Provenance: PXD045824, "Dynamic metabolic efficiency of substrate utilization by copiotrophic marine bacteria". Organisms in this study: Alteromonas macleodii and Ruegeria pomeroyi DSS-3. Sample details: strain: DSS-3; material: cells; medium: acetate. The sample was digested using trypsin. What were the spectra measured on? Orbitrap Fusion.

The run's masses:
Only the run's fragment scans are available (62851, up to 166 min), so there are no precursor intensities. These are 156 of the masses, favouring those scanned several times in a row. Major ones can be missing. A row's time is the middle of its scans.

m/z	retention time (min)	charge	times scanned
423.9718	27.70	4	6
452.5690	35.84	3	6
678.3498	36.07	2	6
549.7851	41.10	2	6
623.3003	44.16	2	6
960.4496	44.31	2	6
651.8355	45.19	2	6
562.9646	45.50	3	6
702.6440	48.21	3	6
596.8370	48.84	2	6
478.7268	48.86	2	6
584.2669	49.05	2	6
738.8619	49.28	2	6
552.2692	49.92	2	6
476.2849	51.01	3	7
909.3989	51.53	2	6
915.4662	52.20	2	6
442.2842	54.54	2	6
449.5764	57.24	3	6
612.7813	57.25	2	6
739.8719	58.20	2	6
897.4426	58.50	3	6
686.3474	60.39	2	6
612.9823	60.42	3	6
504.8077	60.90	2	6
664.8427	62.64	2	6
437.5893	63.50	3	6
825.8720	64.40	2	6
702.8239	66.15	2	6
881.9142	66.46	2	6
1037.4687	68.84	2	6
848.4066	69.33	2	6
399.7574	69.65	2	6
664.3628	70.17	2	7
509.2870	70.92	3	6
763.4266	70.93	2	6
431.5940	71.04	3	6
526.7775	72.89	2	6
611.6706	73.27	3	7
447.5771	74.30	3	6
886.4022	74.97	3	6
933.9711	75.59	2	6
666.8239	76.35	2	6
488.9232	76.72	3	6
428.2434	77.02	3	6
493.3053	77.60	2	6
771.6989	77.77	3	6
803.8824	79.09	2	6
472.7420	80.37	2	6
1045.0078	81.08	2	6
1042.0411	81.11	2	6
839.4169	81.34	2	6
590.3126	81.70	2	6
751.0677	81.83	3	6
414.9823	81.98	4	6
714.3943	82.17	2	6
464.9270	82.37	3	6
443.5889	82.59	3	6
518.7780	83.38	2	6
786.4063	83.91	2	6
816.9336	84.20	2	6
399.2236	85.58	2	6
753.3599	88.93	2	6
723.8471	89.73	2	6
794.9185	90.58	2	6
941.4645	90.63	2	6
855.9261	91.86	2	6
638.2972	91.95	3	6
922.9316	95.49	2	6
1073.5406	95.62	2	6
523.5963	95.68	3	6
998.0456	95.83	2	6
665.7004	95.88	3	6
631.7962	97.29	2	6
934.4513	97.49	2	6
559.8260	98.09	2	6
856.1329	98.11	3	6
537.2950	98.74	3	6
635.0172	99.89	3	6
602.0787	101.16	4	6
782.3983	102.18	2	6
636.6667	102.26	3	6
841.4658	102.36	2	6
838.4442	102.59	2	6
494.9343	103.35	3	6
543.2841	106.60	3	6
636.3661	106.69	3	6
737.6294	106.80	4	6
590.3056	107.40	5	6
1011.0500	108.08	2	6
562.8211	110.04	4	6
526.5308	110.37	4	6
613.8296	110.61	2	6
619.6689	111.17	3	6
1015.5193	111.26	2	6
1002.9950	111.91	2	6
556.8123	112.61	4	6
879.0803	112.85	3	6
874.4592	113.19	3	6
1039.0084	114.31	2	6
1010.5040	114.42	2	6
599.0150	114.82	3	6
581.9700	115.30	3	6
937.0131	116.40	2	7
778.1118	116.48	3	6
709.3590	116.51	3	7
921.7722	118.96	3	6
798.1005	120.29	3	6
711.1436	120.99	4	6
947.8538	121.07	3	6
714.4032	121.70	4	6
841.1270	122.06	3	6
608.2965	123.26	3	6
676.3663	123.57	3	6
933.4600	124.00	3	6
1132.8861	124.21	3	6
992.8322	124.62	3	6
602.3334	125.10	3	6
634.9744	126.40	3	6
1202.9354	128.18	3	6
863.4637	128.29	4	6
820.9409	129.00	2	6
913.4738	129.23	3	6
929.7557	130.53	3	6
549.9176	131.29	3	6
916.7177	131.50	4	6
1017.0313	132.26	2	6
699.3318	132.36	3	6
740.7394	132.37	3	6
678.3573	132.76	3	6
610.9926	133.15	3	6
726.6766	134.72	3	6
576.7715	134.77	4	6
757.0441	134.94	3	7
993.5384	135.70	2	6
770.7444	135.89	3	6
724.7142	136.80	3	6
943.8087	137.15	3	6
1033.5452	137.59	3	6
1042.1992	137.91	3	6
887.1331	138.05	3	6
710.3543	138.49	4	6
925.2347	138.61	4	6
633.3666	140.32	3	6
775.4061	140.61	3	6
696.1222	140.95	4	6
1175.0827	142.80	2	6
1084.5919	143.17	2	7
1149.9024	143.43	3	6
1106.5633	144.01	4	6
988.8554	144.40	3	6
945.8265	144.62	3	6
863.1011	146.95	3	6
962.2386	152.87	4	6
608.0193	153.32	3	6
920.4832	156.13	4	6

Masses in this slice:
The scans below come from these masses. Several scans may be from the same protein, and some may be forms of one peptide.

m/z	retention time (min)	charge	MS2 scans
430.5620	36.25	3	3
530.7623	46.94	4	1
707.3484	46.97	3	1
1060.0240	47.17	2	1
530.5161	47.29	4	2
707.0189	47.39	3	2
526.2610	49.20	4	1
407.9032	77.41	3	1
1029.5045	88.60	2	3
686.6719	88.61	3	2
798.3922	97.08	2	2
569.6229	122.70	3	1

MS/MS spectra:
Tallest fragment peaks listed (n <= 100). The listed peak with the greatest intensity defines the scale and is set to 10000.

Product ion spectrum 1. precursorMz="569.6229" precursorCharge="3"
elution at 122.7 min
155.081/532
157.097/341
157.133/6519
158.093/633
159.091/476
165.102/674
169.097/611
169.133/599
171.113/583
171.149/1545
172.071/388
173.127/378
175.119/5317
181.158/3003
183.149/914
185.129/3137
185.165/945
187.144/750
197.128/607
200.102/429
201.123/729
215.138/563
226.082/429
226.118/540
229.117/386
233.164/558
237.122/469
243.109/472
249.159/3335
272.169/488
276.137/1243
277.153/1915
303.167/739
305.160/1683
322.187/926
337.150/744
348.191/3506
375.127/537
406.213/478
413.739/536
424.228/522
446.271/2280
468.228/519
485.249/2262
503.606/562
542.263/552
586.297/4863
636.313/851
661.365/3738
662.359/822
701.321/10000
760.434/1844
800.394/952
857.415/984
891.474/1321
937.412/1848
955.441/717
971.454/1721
Peak assignments: 175.119 -> y1 +R; 322.187 -> y2 +F; 485.249 -> y3 +Y; 586.297 -> y4 +T; 701.321 -> y5 +D; 800.394 -> y6 +V; 857.415 -> y7 +G; 971.454 -> y8 +N; 185.129 -> b2 +AL; 348.191 -> b3 +Y; 158.093 -> y1-NH3; 305.160 -> y2-NH3; 468.228 -> y3-NH3; 157.133 -> a2; 157.097 -> internal-GV; 172.071 -> internal-NG; 243.109 -> internal-QN; 249.159 -> internal-LY-CO; 277.153 -> internal-LY
Possible sequences:
1. ALYLFQNGVDTYFR | 99%
Looks chimeric with: VVGDMALMMVSQGLTR (3+), giving 446.271 -> y4; 661.365 -> y6; 760.434 -> y7; 891.474 -> y8

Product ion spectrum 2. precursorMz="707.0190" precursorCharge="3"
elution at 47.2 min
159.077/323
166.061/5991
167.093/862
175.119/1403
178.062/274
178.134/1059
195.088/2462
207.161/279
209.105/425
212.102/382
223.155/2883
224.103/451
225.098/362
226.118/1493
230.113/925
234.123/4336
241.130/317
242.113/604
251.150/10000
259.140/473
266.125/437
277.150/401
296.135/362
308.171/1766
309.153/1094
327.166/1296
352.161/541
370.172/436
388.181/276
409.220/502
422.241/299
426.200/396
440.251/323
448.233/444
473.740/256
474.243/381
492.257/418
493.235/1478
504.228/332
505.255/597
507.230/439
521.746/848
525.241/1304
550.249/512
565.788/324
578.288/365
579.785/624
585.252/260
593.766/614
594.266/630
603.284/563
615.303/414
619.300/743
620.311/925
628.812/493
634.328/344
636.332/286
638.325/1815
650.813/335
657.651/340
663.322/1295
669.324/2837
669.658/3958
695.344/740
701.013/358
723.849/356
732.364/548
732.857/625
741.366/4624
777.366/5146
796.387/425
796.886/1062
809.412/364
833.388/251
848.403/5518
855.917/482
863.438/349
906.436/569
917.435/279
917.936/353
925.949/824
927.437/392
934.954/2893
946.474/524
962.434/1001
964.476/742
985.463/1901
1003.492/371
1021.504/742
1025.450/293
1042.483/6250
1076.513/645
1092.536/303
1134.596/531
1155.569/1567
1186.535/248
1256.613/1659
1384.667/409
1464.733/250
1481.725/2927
Peak assignments: 175.119 -> y1 +R; 448.233 -> y3 +C[Carbamidomethyl]I; 505.255 -> y4 +G; 619.300 -> y5 +N; 777.366 -> y7 +AS; 848.403 -> y8 +A; 985.463 -> y9 +H; 493.235 -> y9^2; 1042.483 -> y10 +G; 521.746 -> y10^2; 1155.569 -> y11 +I; 578.288 -> y11^2; 1256.613 -> y12 +T; 628.812 -> y12^2; 1384.667 -> y13 +Q; 1481.725 -> y14 +P; 741.366 -> y14^2; 855.917 -> y16^2 +TQ; 906.436 -> y17^2 +T; 934.954 -> y18^2 +G; 1003.492 -> y19^2 +H; 669.324 -> y19^3; 251.150 -> b2 +IH; 308.171 -> b3 +G; 409.220 -> b4 +T; 638.325 -> b6 +TQ; 863.438 -> b8 +PQ; 964.476 -> b9 +T; 1134.596 -> b11 +IG; 636.332 -> b12^2 +H; 1025.450 -> y10-NH3; 732.364 -> y14-H2O^2; 732.857 -> y14-NH3^2; 796.387 -> y15-H2O^2; 796.886 -> y15-NH3^2; 925.949 -> y18-H2O^2; 492.257 -> b5-H2O; 620.311 -> b6-H2O; 946.474 -> b9-H2O; 473.740 -> b9-H2O^2; 223.155 -> a2; 701.013 -> parent-H2O^3; 159.077 -> internal-GT; 167.093 -> internal-HG-CO; 195.088 -> internal-HG; 209.105 -> internal-HA; 212.102 -> internal-TQ-H2O; 226.118 -> internal-QP; 230.113 -> internal-TQ; 266.125 -> internal-GHA; 296.135 -> internal-HGT; 309.153 -> internal-TQP-H2O; 327.166 -> internal-TQP; 388.181 -> internal-GTTQ; 440.251 -> internal-PQTI; 634.328 -> internal-PQTIGH; 669.658 -> y19^3+i
Possible sequences:
1. IHGTTQPQTIGHAASNGC[Carbamidomethyl]IR | 99%

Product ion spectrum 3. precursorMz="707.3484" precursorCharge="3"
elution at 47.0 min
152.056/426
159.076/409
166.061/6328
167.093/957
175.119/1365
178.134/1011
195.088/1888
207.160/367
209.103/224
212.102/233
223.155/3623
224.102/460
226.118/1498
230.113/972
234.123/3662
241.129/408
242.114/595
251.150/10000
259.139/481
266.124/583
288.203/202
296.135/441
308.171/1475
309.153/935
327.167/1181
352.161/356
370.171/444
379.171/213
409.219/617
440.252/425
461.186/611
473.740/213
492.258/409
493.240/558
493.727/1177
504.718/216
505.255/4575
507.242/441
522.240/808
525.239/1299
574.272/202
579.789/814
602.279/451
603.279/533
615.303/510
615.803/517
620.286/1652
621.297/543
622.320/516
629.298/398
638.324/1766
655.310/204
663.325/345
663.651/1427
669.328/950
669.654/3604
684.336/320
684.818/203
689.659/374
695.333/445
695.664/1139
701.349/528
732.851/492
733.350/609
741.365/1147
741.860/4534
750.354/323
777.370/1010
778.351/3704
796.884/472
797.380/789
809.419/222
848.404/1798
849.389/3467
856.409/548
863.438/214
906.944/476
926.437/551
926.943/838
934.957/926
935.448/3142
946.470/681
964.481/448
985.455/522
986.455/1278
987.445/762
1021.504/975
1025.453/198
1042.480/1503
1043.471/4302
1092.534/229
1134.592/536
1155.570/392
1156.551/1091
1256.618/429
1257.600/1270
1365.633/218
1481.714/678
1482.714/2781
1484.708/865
Relative to scan 2, this peptide measures about 0.99 Da heavier. Recurring here: that scan's b3, b4, b6, b8, b9, b11, y1 and y4. Shifted by that mass, divided by the ion's charge: scan 2's y5 to 620.286, y7 to 778.351, y8 to 849.389, y9 to 986.455, y9^2 to 493.727.
Peak assignments: 175.119 -> y1 +R; 288.203 -> y2 +I; 505.255 -> y4 +GC[Carbamidomethyl]; 620.286 -> y5 +N[Deamidated]; 778.351 -> y7 +AS; 849.389 -> y8 +A; 986.455 -> y9 +H; 493.727 -> y9^2; 1043.471 -> y10 +G; 522.240 -> y10^2; 1156.551 -> y11 +I; 1257.600 -> y12 +T; 629.298 -> y12^2; 1482.714 -> y14 +PQ; 741.860 -> y14^2; 856.409 -> y16^2 +TQ; 906.944 -> y17^2 +T; 935.448 -> y18^2 +G; 669.654 -> y19^3 +H; 251.150 -> b2 +IH; 308.171 -> b3 +G; 409.219 -> b4 +T; 638.324 -> b6 +TQ; 863.438 -> b8 +PQ; 964.481 -> b9 +T; 1134.592 -> b11 +IG; 1025.453 -> y10-H2O; 684.818 -> y13-NH3^2; 732.851 -> y14-H2O^2; 733.350 -> y14-NH3^2; 796.884 -> y15-H2O^2; 797.380 -> y15-NH3^2; 926.437 -> y18-H2O^2; 926.943 -> y18-NH3^2; 492.258 -> b5-H2O; 621.297 -> b6-NH3; 946.470 -> b9-H2O; 473.740 -> b9-H2O^2; 223.155 -> a2; 701.349 -> parent-H2O^3; 159.076 -> internal-GT; 167.093 -> internal-HG-CO; 195.088 -> internal-HG; 209.103 -> internal-HA; 212.102 -> internal-TQ-H2O; 226.118 -> internal-QP; 230.113 -> internal-TQ; 266.124 -> internal-GHA; 296.135 -> internal-HGT; 309.153 -> internal-TQP-H2O; 327.167 -> internal-TQP; 440.252 -> internal-PQTI
Possible sequences:
1. IHGTTQPQTIGHAASN[Deamidated]GC[Carbamidomethyl]IR | 99%

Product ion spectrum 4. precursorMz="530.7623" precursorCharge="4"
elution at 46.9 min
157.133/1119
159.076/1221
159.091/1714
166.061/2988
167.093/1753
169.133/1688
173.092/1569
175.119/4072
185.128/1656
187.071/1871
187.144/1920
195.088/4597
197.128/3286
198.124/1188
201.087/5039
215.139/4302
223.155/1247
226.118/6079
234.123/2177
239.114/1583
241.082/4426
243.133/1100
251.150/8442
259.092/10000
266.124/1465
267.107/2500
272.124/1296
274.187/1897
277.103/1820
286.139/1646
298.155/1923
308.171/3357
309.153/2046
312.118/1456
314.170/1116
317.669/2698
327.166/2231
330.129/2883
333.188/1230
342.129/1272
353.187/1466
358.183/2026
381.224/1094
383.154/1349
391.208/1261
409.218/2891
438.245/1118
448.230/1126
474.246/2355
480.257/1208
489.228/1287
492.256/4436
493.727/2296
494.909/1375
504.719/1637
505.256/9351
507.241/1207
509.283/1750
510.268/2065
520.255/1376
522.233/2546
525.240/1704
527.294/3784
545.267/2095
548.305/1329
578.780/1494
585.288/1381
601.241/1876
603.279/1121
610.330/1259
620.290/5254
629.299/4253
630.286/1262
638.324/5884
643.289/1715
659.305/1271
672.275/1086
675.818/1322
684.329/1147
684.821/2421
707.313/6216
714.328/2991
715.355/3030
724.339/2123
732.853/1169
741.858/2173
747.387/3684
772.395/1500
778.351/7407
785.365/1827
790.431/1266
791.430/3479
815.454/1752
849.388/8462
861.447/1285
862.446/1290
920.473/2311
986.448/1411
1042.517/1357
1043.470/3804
Same neutral mass as scan 3, at another charge and at about the same time. Recurring here: that scan's y7, y8, y9, y9^2, y10, y10^2, y12^2 and y14^2.
Peak assignments: 175.119 -> y1 +R; 448.230 -> y3 +C[Carbamidomethyl]I; 505.256 -> y4 +G; 707.313 -> y6 +SN[Deamidated]; 778.351 -> y7 +A; 849.388 -> y8 +A; 986.448 -> y9 +H; 493.727 -> y9^2; 1043.470 -> y10 +G; 522.233 -> y10^2; 578.780 -> y11^2 +I; 629.299 -> y12^2 +T; 741.858 -> y14^2 +PQ; 494.909 -> y14^3; 251.150 -> b2 +IH; 308.171 -> b3 +G; 409.218 -> b4 +T; 510.268 -> b5 +T; 638.324 -> b6 +Q; 684.329 -> y13-H2O^2; 684.821 -> y13-NH3^2; 732.853 -> y14-H2O^2; 391.208 -> b4-H2O; 492.256 -> b5-H2O; 223.155 -> a2; 381.224 -> a4; 610.330 -> a6; 266.124 -> internal-GHA; 309.153 -> internal-TQP-H2O; 327.166 -> internal-TQP
Possible sequences:
1. IHGTTQPQTIGHAASN[Deamidated]GC[Carbamidomethyl]IR | 99%

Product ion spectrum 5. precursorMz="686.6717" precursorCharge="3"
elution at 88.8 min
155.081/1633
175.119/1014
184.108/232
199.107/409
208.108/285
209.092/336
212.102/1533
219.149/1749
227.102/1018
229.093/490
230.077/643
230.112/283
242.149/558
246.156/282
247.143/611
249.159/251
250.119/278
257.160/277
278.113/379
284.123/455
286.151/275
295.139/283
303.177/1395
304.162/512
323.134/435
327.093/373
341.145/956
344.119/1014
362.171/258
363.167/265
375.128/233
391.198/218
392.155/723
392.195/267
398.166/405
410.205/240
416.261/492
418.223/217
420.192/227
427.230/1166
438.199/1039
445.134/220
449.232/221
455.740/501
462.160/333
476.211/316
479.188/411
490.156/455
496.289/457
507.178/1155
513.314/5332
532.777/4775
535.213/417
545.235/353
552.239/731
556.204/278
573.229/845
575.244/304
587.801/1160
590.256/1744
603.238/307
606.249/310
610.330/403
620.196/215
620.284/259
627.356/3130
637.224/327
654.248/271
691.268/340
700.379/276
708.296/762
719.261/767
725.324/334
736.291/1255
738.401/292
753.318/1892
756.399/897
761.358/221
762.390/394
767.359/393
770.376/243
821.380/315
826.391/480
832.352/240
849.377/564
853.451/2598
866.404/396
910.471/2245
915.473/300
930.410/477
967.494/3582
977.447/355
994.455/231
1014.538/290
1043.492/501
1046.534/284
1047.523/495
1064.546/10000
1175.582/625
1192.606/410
Peak assignments: 175.119 -> y1 +R; 246.156 -> y2 +A; 303.177 -> y3 +G; 416.261 -> y4 +L; 513.314 -> y5 +P; 257.160 -> y5^2; 627.356 -> y6 +N; 756.399 -> y7 +E; 853.451 -> y8 +P; 427.230 -> y8^2; 910.471 -> y9 +G; 455.740 -> y9^2; 967.494 -> y10 +G; 1064.546 -> y11 +P; 532.777 -> y11^2; 1192.606 -> y12 +Q; 247.143 -> b2 +FV; 362.171 -> b3 +D; 476.211 -> b4 +N; 590.256 -> b5 +N; 753.318 -> b6 +Y; 866.404 -> b7 +I; 994.455 -> b8 +Q; 286.151 -> y3-NH3; 496.289 -> y5-NH3; 610.330 -> y6-NH3; 418.223 -> y8-H2O^2; 1046.534 -> y11-H2O; 1047.523 -> y11-NH3; 1175.582 -> y12-NH3; 587.801 -> y12-H2O^2; 573.229 -> b5-NH3; 736.291 -> b6-NH3; 849.377 -> b7-NH3; 219.149 -> a2; 725.324 -> a6; 155.081 -> internal-PG; 184.108 -> internal-NP-CO; 199.107 -> internal-PE-CO; 209.092 -> internal-PE-H2O; 212.102 -> internal-NP; 227.102 -> internal-PE; 229.093 -> internal-NN; 230.077 -> internal-DN; 242.149 -> internal-IQ; 250.119 -> internal-NY-CO; 278.113 -> internal-NY; 284.123 -> internal-GPE; 323.134 -> internal-PEN-H2O; 341.145 -> internal-PEN; 344.119 -> internal-DNN; 391.198 -> internal-NYI; 392.155 -> internal-NNY; 398.166 -> internal-GPEN; 438.199 -> internal-PENP; 552.239 -> internal-PGGPEN
Possible sequences:
1. FVDNNYIQPGGPENPLGAR | 99%

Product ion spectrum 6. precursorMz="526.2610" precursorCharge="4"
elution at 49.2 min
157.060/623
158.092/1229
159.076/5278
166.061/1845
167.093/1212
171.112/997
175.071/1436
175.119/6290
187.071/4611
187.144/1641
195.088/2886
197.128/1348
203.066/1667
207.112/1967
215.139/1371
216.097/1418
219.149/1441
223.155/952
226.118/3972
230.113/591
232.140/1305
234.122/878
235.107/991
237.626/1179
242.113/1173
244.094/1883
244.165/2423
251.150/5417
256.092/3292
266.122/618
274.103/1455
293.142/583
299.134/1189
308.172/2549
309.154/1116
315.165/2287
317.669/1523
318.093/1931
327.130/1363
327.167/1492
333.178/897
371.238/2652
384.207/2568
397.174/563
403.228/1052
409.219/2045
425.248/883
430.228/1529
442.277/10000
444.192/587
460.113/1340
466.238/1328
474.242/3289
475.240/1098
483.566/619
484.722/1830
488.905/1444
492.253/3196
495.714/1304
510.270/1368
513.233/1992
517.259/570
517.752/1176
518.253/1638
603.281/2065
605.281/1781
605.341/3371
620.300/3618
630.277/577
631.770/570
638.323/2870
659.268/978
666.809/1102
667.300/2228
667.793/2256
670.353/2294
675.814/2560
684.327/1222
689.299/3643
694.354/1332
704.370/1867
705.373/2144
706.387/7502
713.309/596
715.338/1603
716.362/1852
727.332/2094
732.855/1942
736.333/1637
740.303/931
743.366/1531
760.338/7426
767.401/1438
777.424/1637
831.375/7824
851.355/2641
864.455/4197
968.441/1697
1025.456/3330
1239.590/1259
Peak assignments: none made
Possible sequences: no reliable match

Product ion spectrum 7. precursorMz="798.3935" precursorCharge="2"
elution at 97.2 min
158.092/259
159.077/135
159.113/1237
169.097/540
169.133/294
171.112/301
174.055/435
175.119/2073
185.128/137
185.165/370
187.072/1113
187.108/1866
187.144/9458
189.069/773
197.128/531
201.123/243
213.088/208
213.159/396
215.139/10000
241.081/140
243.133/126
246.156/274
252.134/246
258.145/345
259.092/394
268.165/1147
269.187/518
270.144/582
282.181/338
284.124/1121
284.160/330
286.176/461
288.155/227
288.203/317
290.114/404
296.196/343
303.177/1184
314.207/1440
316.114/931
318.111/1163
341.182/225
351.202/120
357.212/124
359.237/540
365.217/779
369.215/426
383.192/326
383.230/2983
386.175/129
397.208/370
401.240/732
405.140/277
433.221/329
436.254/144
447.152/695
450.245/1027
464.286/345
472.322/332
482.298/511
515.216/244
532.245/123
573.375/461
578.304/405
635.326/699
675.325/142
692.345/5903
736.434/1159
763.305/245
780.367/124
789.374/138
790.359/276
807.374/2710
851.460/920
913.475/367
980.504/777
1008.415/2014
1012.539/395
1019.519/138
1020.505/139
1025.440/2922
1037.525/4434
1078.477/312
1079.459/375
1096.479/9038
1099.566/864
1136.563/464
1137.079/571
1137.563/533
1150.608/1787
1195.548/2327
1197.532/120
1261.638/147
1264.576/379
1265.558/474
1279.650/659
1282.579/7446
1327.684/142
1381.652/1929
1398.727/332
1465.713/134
Peak assignments: none made
Possible sequences: no confident match
Seems to contain ions of: MGEELGEDYTIALR (2+), giving 175.119 -> y1; 189.069 -> b2; 288.203 -> y2; 318.111 -> b3; 359.237 -> y3; 447.152 -> b4; 472.322 -> y4; 573.375 -> y5; 736.434 -> y6; 851.460 -> y7; 980.504 -> y8; 1037.525 -> y9; 1150.608 -> y10; 1279.650 -> y11; 1465.713 -> y13

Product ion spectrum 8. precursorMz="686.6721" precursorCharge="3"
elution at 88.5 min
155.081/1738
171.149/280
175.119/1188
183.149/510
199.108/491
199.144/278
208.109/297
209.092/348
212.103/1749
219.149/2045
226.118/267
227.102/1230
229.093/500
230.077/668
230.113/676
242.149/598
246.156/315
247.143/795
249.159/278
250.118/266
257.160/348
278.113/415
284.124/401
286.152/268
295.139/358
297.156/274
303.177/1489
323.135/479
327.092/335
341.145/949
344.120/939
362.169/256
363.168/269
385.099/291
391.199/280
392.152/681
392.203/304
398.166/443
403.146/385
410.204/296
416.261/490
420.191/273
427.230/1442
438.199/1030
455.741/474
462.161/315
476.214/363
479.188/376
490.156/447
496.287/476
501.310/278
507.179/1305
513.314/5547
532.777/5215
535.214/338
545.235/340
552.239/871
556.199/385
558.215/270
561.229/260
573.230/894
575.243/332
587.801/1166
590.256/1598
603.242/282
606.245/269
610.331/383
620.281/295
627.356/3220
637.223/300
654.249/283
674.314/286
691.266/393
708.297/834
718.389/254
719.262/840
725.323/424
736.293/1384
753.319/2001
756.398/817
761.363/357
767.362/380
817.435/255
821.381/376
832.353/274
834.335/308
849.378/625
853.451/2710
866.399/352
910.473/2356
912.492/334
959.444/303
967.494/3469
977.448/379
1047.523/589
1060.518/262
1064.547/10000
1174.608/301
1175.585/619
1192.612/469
The same precursor as scan 5 and at about the same time. Shared peaks include that scan's y8, y8^2, y9, y9^2, y10, y11, y11^2 and y12.
Peak assignments: 175.119 -> y1 +R; 246.156 -> y2 +A; 303.177 -> y3 +G; 416.261 -> y4 +L; 513.314 -> y5 +P; 257.160 -> y5^2; 627.356 -> y6 +N; 756.398 -> y7 +E; 853.451 -> y8 +P; 427.230 -> y8^2; 910.473 -> y9 +G; 455.741 -> y9^2; 967.494 -> y10 +G; 1064.547 -> y11 +P; 532.777 -> y11^2; 1192.612 -> y12 +Q; 247.143 -> b2 +FV; 362.169 -> b3 +D; 476.214 -> b4 +N; 590.256 -> b5 +N; 753.319 -> b6 +Y; 866.399 -> b7 +I; 286.152 -> y3-NH3; 496.287 -> y5-NH3; 610.331 -> y6-NH3; 1047.523 -> y11-NH3; 1175.585 -> y12-NH3; 587.801 -> y12-H2O^2; 573.230 -> b5-NH3; 736.293 -> b6-NH3; 849.378 -> b7-NH3; 219.149 -> a2; 725.323 -> a6; 155.081 -> internal-PG; 199.108 -> internal-PE-CO; 209.092 -> internal-PE-H2O; 212.103 -> internal-NP; 226.118 -> internal-QP; 227.102 -> internal-PE; 229.093 -> internal-NN; 230.077 -> internal-DN; 242.149 -> internal-IQ; 250.118 -> internal-NY-CO; 278.113 -> internal-NY; 284.124 -> internal-GPE; 323.135 -> internal-PEN-H2O; 341.145 -> internal-PEN; 344.120 -> internal-DNN; 391.199 -> internal-NYI; 398.166 -> internal-GPEN; 438.199 -> internal-PENP; 507.179 -> internal-DNNY; 552.239 -> internal-PGGPEN
Possible sequences:
1. FVDNNYIQPGGPENPLGAR | 99%

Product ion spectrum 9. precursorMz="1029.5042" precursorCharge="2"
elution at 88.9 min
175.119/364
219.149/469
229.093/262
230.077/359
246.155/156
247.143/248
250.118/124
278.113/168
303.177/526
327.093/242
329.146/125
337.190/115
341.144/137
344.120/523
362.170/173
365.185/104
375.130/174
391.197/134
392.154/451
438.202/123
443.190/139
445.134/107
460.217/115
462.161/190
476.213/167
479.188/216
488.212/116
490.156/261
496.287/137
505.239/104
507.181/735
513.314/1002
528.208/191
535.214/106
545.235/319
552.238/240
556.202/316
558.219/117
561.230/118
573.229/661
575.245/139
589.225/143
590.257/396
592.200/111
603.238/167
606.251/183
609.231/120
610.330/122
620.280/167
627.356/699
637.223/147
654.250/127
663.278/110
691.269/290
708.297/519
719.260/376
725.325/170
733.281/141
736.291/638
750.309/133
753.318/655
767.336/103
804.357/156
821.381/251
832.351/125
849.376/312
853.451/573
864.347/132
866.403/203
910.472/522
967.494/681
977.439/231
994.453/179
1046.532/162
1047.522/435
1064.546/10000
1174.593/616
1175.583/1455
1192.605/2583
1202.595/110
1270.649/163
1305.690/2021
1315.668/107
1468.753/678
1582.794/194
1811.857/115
The same neutral mass as scan 5, in a different charge state and at about the same time. The peaks in common include scan 5's y3, y5, y6, y8, y9, y10, y11 and y12.
Peak assignments: 175.119 -> y1 +R; 246.155 -> y2 +A; 303.177 -> y3 +G; 513.314 -> y5 +PL; 627.356 -> y6 +N; 853.451 -> y8 +PE; 910.472 -> y9 +G; 967.494 -> y10 +G; 1064.546 -> y11 +P; 1192.605 -> y12 +Q; 1305.690 -> y13 +I; 1468.753 -> y14 +Y; 1582.794 -> y15 +N; 1811.857 -> y17 +DN; 247.143 -> b2 +FV; 362.170 -> b3 +D; 476.213 -> b4 +N; 590.257 -> b5 +N; 753.318 -> b6 +Y; 866.403 -> b7 +I; 994.453 -> b8 +Q; 496.287 -> y5-NH3; 610.330 -> y6-NH3; 1046.532 -> y11-H2O; 1047.522 -> y11-NH3; 1174.593 -> y12-H2O; 1175.583 -> y12-NH3; 573.229 -> b5-NH3; 736.291 -> b6-NH3; 849.376 -> b7-NH3; 977.439 -> b8-NH3; 219.149 -> a2; 725.325 -> a6; 229.093 -> internal-NN; 230.077 -> internal-DN; 250.118 -> internal-NY-CO; 278.113 -> internal-NY; 329.146 -> internal-VDN; 341.144 -> internal-PEN; 344.120 -> internal-DNN; 391.197 -> internal-NYI; 392.154 -> internal-NNY; 443.190 -> internal-VDNN; 505.239 -> internal-NNYI; 507.181 -> internal-DNNY; 552.238 -> internal-PGGPEN
Possible sequences:
1. FVDNNYIQPGGPENPLGAR | 99%

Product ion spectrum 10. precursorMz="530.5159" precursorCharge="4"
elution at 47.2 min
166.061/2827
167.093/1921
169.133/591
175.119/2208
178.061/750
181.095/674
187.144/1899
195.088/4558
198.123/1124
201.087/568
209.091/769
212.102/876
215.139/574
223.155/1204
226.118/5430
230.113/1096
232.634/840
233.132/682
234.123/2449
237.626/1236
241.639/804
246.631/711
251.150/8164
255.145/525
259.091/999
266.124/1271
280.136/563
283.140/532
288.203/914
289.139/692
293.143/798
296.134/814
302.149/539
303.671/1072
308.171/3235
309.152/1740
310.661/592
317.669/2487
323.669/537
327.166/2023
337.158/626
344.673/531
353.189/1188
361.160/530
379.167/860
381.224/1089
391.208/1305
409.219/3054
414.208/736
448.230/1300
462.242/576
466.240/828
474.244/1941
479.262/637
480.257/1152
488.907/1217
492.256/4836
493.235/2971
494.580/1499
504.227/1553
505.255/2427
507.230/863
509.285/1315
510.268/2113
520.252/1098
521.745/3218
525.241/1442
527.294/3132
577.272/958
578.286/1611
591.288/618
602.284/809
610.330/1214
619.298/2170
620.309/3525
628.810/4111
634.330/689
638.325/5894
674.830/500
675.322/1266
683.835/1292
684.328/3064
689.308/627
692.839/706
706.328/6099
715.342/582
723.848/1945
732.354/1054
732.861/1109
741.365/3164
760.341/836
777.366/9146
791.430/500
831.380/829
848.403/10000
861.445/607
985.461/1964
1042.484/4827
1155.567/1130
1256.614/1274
Same neutral mass as scan 2, at another charge and at about the same time. Recurring here: that scan's y9^2, y10, y10^2, y11, y11^2, y12, y12^2 and y14^2.
Peak assignments: 175.119 -> y1 +R; 288.203 -> y2 +I; 448.230 -> y3 +C[Carbamidomethyl]; 505.255 -> y4 +G; 619.298 -> y5 +N; 706.328 -> y6 +S; 777.366 -> y7 +A; 848.403 -> y8 +A; 985.461 -> y9 +H; 493.235 -> y9^2; 1042.484 -> y10 +G; 521.745 -> y10^2; 1155.567 -> y11 +I; 578.286 -> y11^2; 1256.614 -> y12 +T; 628.810 -> y12^2; 692.839 -> y13^2 +Q; 741.365 -> y14^2 +P; 494.580 -> y14^3; 251.150 -> b2 +IH; 308.171 -> b3 +G; 409.219 -> b4 +T; 510.268 -> b5 +T; 638.325 -> b6 +Q; 689.308 -> y6-NH3; 760.341 -> y7-NH3; 831.380 -> y8-NH3; 683.835 -> y13-H2O^2; 684.328 -> y13-NH3^2; 732.354 -> y14-H2O^2; 391.208 -> b4-H2O; 492.256 -> b5-H2O; 246.631 -> b5-H2O^2; 620.309 -> b6-H2O; 310.661 -> b6-H2O^2; 223.155 -> a2; 381.224 -> a4; 610.330 -> a6; 167.093 -> internal-HG-CO; 187.144 -> internal-TI-CO; 195.088 -> internal-HG; 198.123 -> internal-QP-CO; 212.102 -> internal-TQ-H2O; 215.139 -> internal-TI; 226.118 -> internal-QP; 230.113 -> internal-TQ; 266.124 -> internal-GHA; 296.134 -> internal-HGT; 309.152 -> internal-TQP-H2O; 327.166 -> internal-TQP; 337.158 -> internal-GHAA; 634.330 -> internal-PQTIGH; 732.861 -> y14-H2O^2+i
Possible sequences:
1. IHGTTQPQTIGHAASNGC[Carbamidomethyl]IR | 99%

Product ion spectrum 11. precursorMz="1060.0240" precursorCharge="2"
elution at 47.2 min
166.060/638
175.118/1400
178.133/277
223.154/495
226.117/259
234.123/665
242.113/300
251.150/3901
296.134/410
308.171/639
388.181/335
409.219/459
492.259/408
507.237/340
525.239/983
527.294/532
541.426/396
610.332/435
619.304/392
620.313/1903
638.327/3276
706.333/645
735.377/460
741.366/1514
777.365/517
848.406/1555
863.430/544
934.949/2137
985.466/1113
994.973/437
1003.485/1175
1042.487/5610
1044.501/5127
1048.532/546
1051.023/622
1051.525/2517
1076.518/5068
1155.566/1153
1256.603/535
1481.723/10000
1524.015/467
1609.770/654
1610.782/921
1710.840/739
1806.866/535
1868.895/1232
Same neutral mass as scan 10, in a different charge state and at about the same time. Shared peaks include that scan's y6, y7, y8, y9, y10, y11, y12 and y14^2.
Peak assignments: 175.118 -> y1 +R; 619.304 -> y5; 706.333 -> y6 +S; 777.365 -> y7 +A; 848.406 -> y8 +A; 985.466 -> y9 +H; 1042.487 -> y10 +G; 1155.566 -> y11 +I; 1256.603 -> y12 +T; 1481.723 -> y14 +PQ; 741.366 -> y14^2; 1609.770 -> y15 +Q; 1710.840 -> y16 +T; 1868.895 -> y18 +GT; 934.949 -> y18^2; 1003.485 -> y19^2 +H; 251.150 -> b2 +IH; 308.171 -> b3 +G; 409.219 -> b4 +T; 638.327 -> b6 +TQ; 735.377 -> b7 +P; 863.430 -> b8 +Q; 994.973 -> y19-NH3^2; 492.259 -> b5-H2O; 620.313 -> b6-H2O; 223.154 -> a2; 610.332 -> a6; 1051.023 -> parent-H2O^2; 1051.525 -> parent-NH3^2; 226.117 -> internal-QP; 296.134 -> internal-HGT; 388.181 -> internal-GTTQ; 1610.782 -> y15+i
Possible sequences:
1. IHGTTQPQTIGHAASNGC[Carbamidomethyl]IR | 99%

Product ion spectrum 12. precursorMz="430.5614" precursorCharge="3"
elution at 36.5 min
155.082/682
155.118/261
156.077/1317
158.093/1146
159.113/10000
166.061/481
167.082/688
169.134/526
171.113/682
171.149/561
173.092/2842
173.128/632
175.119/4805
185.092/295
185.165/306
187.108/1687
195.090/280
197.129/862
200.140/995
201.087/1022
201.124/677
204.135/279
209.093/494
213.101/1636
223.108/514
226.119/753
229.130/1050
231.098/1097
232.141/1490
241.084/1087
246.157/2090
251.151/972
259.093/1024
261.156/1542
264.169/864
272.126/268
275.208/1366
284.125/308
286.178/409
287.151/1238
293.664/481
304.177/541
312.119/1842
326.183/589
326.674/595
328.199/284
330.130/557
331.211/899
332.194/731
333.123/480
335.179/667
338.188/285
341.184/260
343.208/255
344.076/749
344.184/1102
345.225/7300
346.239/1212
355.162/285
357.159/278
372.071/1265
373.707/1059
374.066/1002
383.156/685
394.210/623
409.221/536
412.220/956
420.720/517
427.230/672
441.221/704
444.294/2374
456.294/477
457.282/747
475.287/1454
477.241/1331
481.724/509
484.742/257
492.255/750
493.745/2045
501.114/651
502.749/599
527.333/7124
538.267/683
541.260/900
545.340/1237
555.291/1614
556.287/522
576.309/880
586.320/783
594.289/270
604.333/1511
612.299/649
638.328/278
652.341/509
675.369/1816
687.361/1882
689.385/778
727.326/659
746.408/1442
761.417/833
Against scan 11, the neutral mass is about 829.37 Da lighter. Recurring here: scan 11's b2, b4 and b6. Shifted by that mass, divided by the ion's charge: scan 11's y12 to 427.230 (y4 here), y14 to 652.341 (y6 here), y14^2 to 326.674 (y6^2 here).
Peak assignments: 156.077 -> y1 +H; 213.101 -> y2 +G; 326.183 -> y3 +I; 427.230 -> y4 +T; 555.291 -> y5 +Q; 652.341 -> y6 +P; 326.674 -> y6^2; 441.221 -> y8^2 +TQ; 251.151 -> b2 +IH; 409.221 -> b4 +GT; 638.328 -> b6 +TQ; 195.090 -> y2-H2O; 538.267 -> y5-NH3; 492.255 -> b5-H2O
Possible sequences:
1. IHGTTQPQTIGH | 90%

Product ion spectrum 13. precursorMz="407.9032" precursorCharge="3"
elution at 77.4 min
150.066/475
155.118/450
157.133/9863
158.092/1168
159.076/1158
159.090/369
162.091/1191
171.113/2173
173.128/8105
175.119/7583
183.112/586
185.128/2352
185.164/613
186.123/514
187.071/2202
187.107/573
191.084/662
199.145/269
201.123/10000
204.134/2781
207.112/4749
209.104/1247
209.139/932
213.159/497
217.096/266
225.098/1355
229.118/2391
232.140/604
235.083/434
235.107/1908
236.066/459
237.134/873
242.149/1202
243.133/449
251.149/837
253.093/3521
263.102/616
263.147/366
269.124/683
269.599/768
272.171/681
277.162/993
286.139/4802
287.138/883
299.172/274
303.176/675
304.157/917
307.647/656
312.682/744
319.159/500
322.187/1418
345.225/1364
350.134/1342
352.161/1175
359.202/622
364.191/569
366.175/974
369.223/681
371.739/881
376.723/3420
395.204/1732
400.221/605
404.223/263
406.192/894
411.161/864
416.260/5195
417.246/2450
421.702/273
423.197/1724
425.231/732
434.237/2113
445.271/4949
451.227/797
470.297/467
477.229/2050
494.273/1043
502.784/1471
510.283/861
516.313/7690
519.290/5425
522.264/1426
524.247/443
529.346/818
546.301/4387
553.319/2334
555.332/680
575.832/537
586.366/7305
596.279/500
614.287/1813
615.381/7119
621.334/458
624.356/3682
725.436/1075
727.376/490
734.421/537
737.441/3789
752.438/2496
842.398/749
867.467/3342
Peak assignments: 175.119 -> y1 +R; 304.157 -> y2 +E; 417.246 -> y3 +L; 516.313 -> y4 +V; 615.381 -> y5 +V; 752.438 -> y6 +H; 376.723 -> y6^2; 867.467 -> y7 +D; 434.237 -> y7^2; 519.290 -> y9^2 +GI; 575.832 -> y10^2 +L; 185.128 -> b2 +AL; 242.149 -> b3 +G; 158.092 -> y1-NH3; 400.221 -> y3-NH3; 425.231 -> y7-H2O^2; 510.283 -> y9-H2O^2; 157.133 -> a2; 286.139 -> internal-GID; 352.161 -> internal-DHV; 366.175 -> internal-IDH; 423.197 -> internal-GIDH; 451.227 -> internal-DHVV
Possible sequences:
1. ALGIDHVVLER | 99%
Looks chimeric with: FSFDLHASDGK (3+), giving 204.134 -> y2; 235.107 -> b2; 319.159 -> y3; 406.192 -> y4; 477.229 -> y5; 614.287 -> y6; 727.376 -> y7; 842.398 -> y8

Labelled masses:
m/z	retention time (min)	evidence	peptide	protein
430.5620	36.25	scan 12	IHGTTQPQTIGH	ErfK/YbiS/YcfS/YnhG family protein/Tat domain protein (Q5LWA4)
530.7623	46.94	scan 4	IHGTTQPQTIGHAASN[Deamidated]GC[Carbamidomethyl]IR	ErfK/YbiS/YcfS/YnhG family protein/Tat domain protein (Q5LWA4)
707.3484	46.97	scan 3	IHGTTQPQTIGHAASN[Deamidated]GC[Carbamidomethyl]IR	ErfK/YbiS/YcfS/YnhG family protein/Tat domain protein (Q5LWA4)
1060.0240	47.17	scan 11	IHGTTQPQTIGHAASNGC[Carbamidomethyl]IR	ErfK/YbiS/YcfS/YnhG family protein/Tat domain protein (Q5LWA4)
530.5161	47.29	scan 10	IHGTTQPQTIGHAASNGC[Carbamidomethyl]IR	ErfK/YbiS/YcfS/YnhG family protein/Tat domain protein (Q5LWA4)
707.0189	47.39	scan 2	IHGTTQPQTIGHAASNGC[Carbamidomethyl]IR	ErfK/YbiS/YcfS/YnhG family protein/Tat domain protein (Q5LWA4)
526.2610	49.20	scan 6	unknown	-
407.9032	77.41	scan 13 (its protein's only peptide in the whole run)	ALGIDHVVLER	Monooxygenase (Q5LM81) (rests on one peptide)
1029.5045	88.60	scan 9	FVDNNYIQPGGPENPLGAR	ErfK/YbiS/YcfS/YnhG family protein/Tat domain protein (Q5LWA4)
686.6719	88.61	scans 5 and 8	FVDNNYIQPGGPENPLGAR	ErfK/YbiS/YcfS/YnhG family protein/Tat domain protein (Q5LWA4)
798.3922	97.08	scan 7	unknown	-
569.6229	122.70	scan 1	ALYLFQNGVDTYFR	ErfK/YbiS/YcfS/YnhG family protein/Tat domain protein (Q5LWA4)

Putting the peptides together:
- Scans 1, 2, 3, 4, 5, 8, 9, 10, 11 and 12: 4 peptides of ErfK/YbiS/YcfS/YnhG family protein/Tat domain protein (SPO0438, Q5LWA4). These scans cover residues 111-163 of its 185 residues.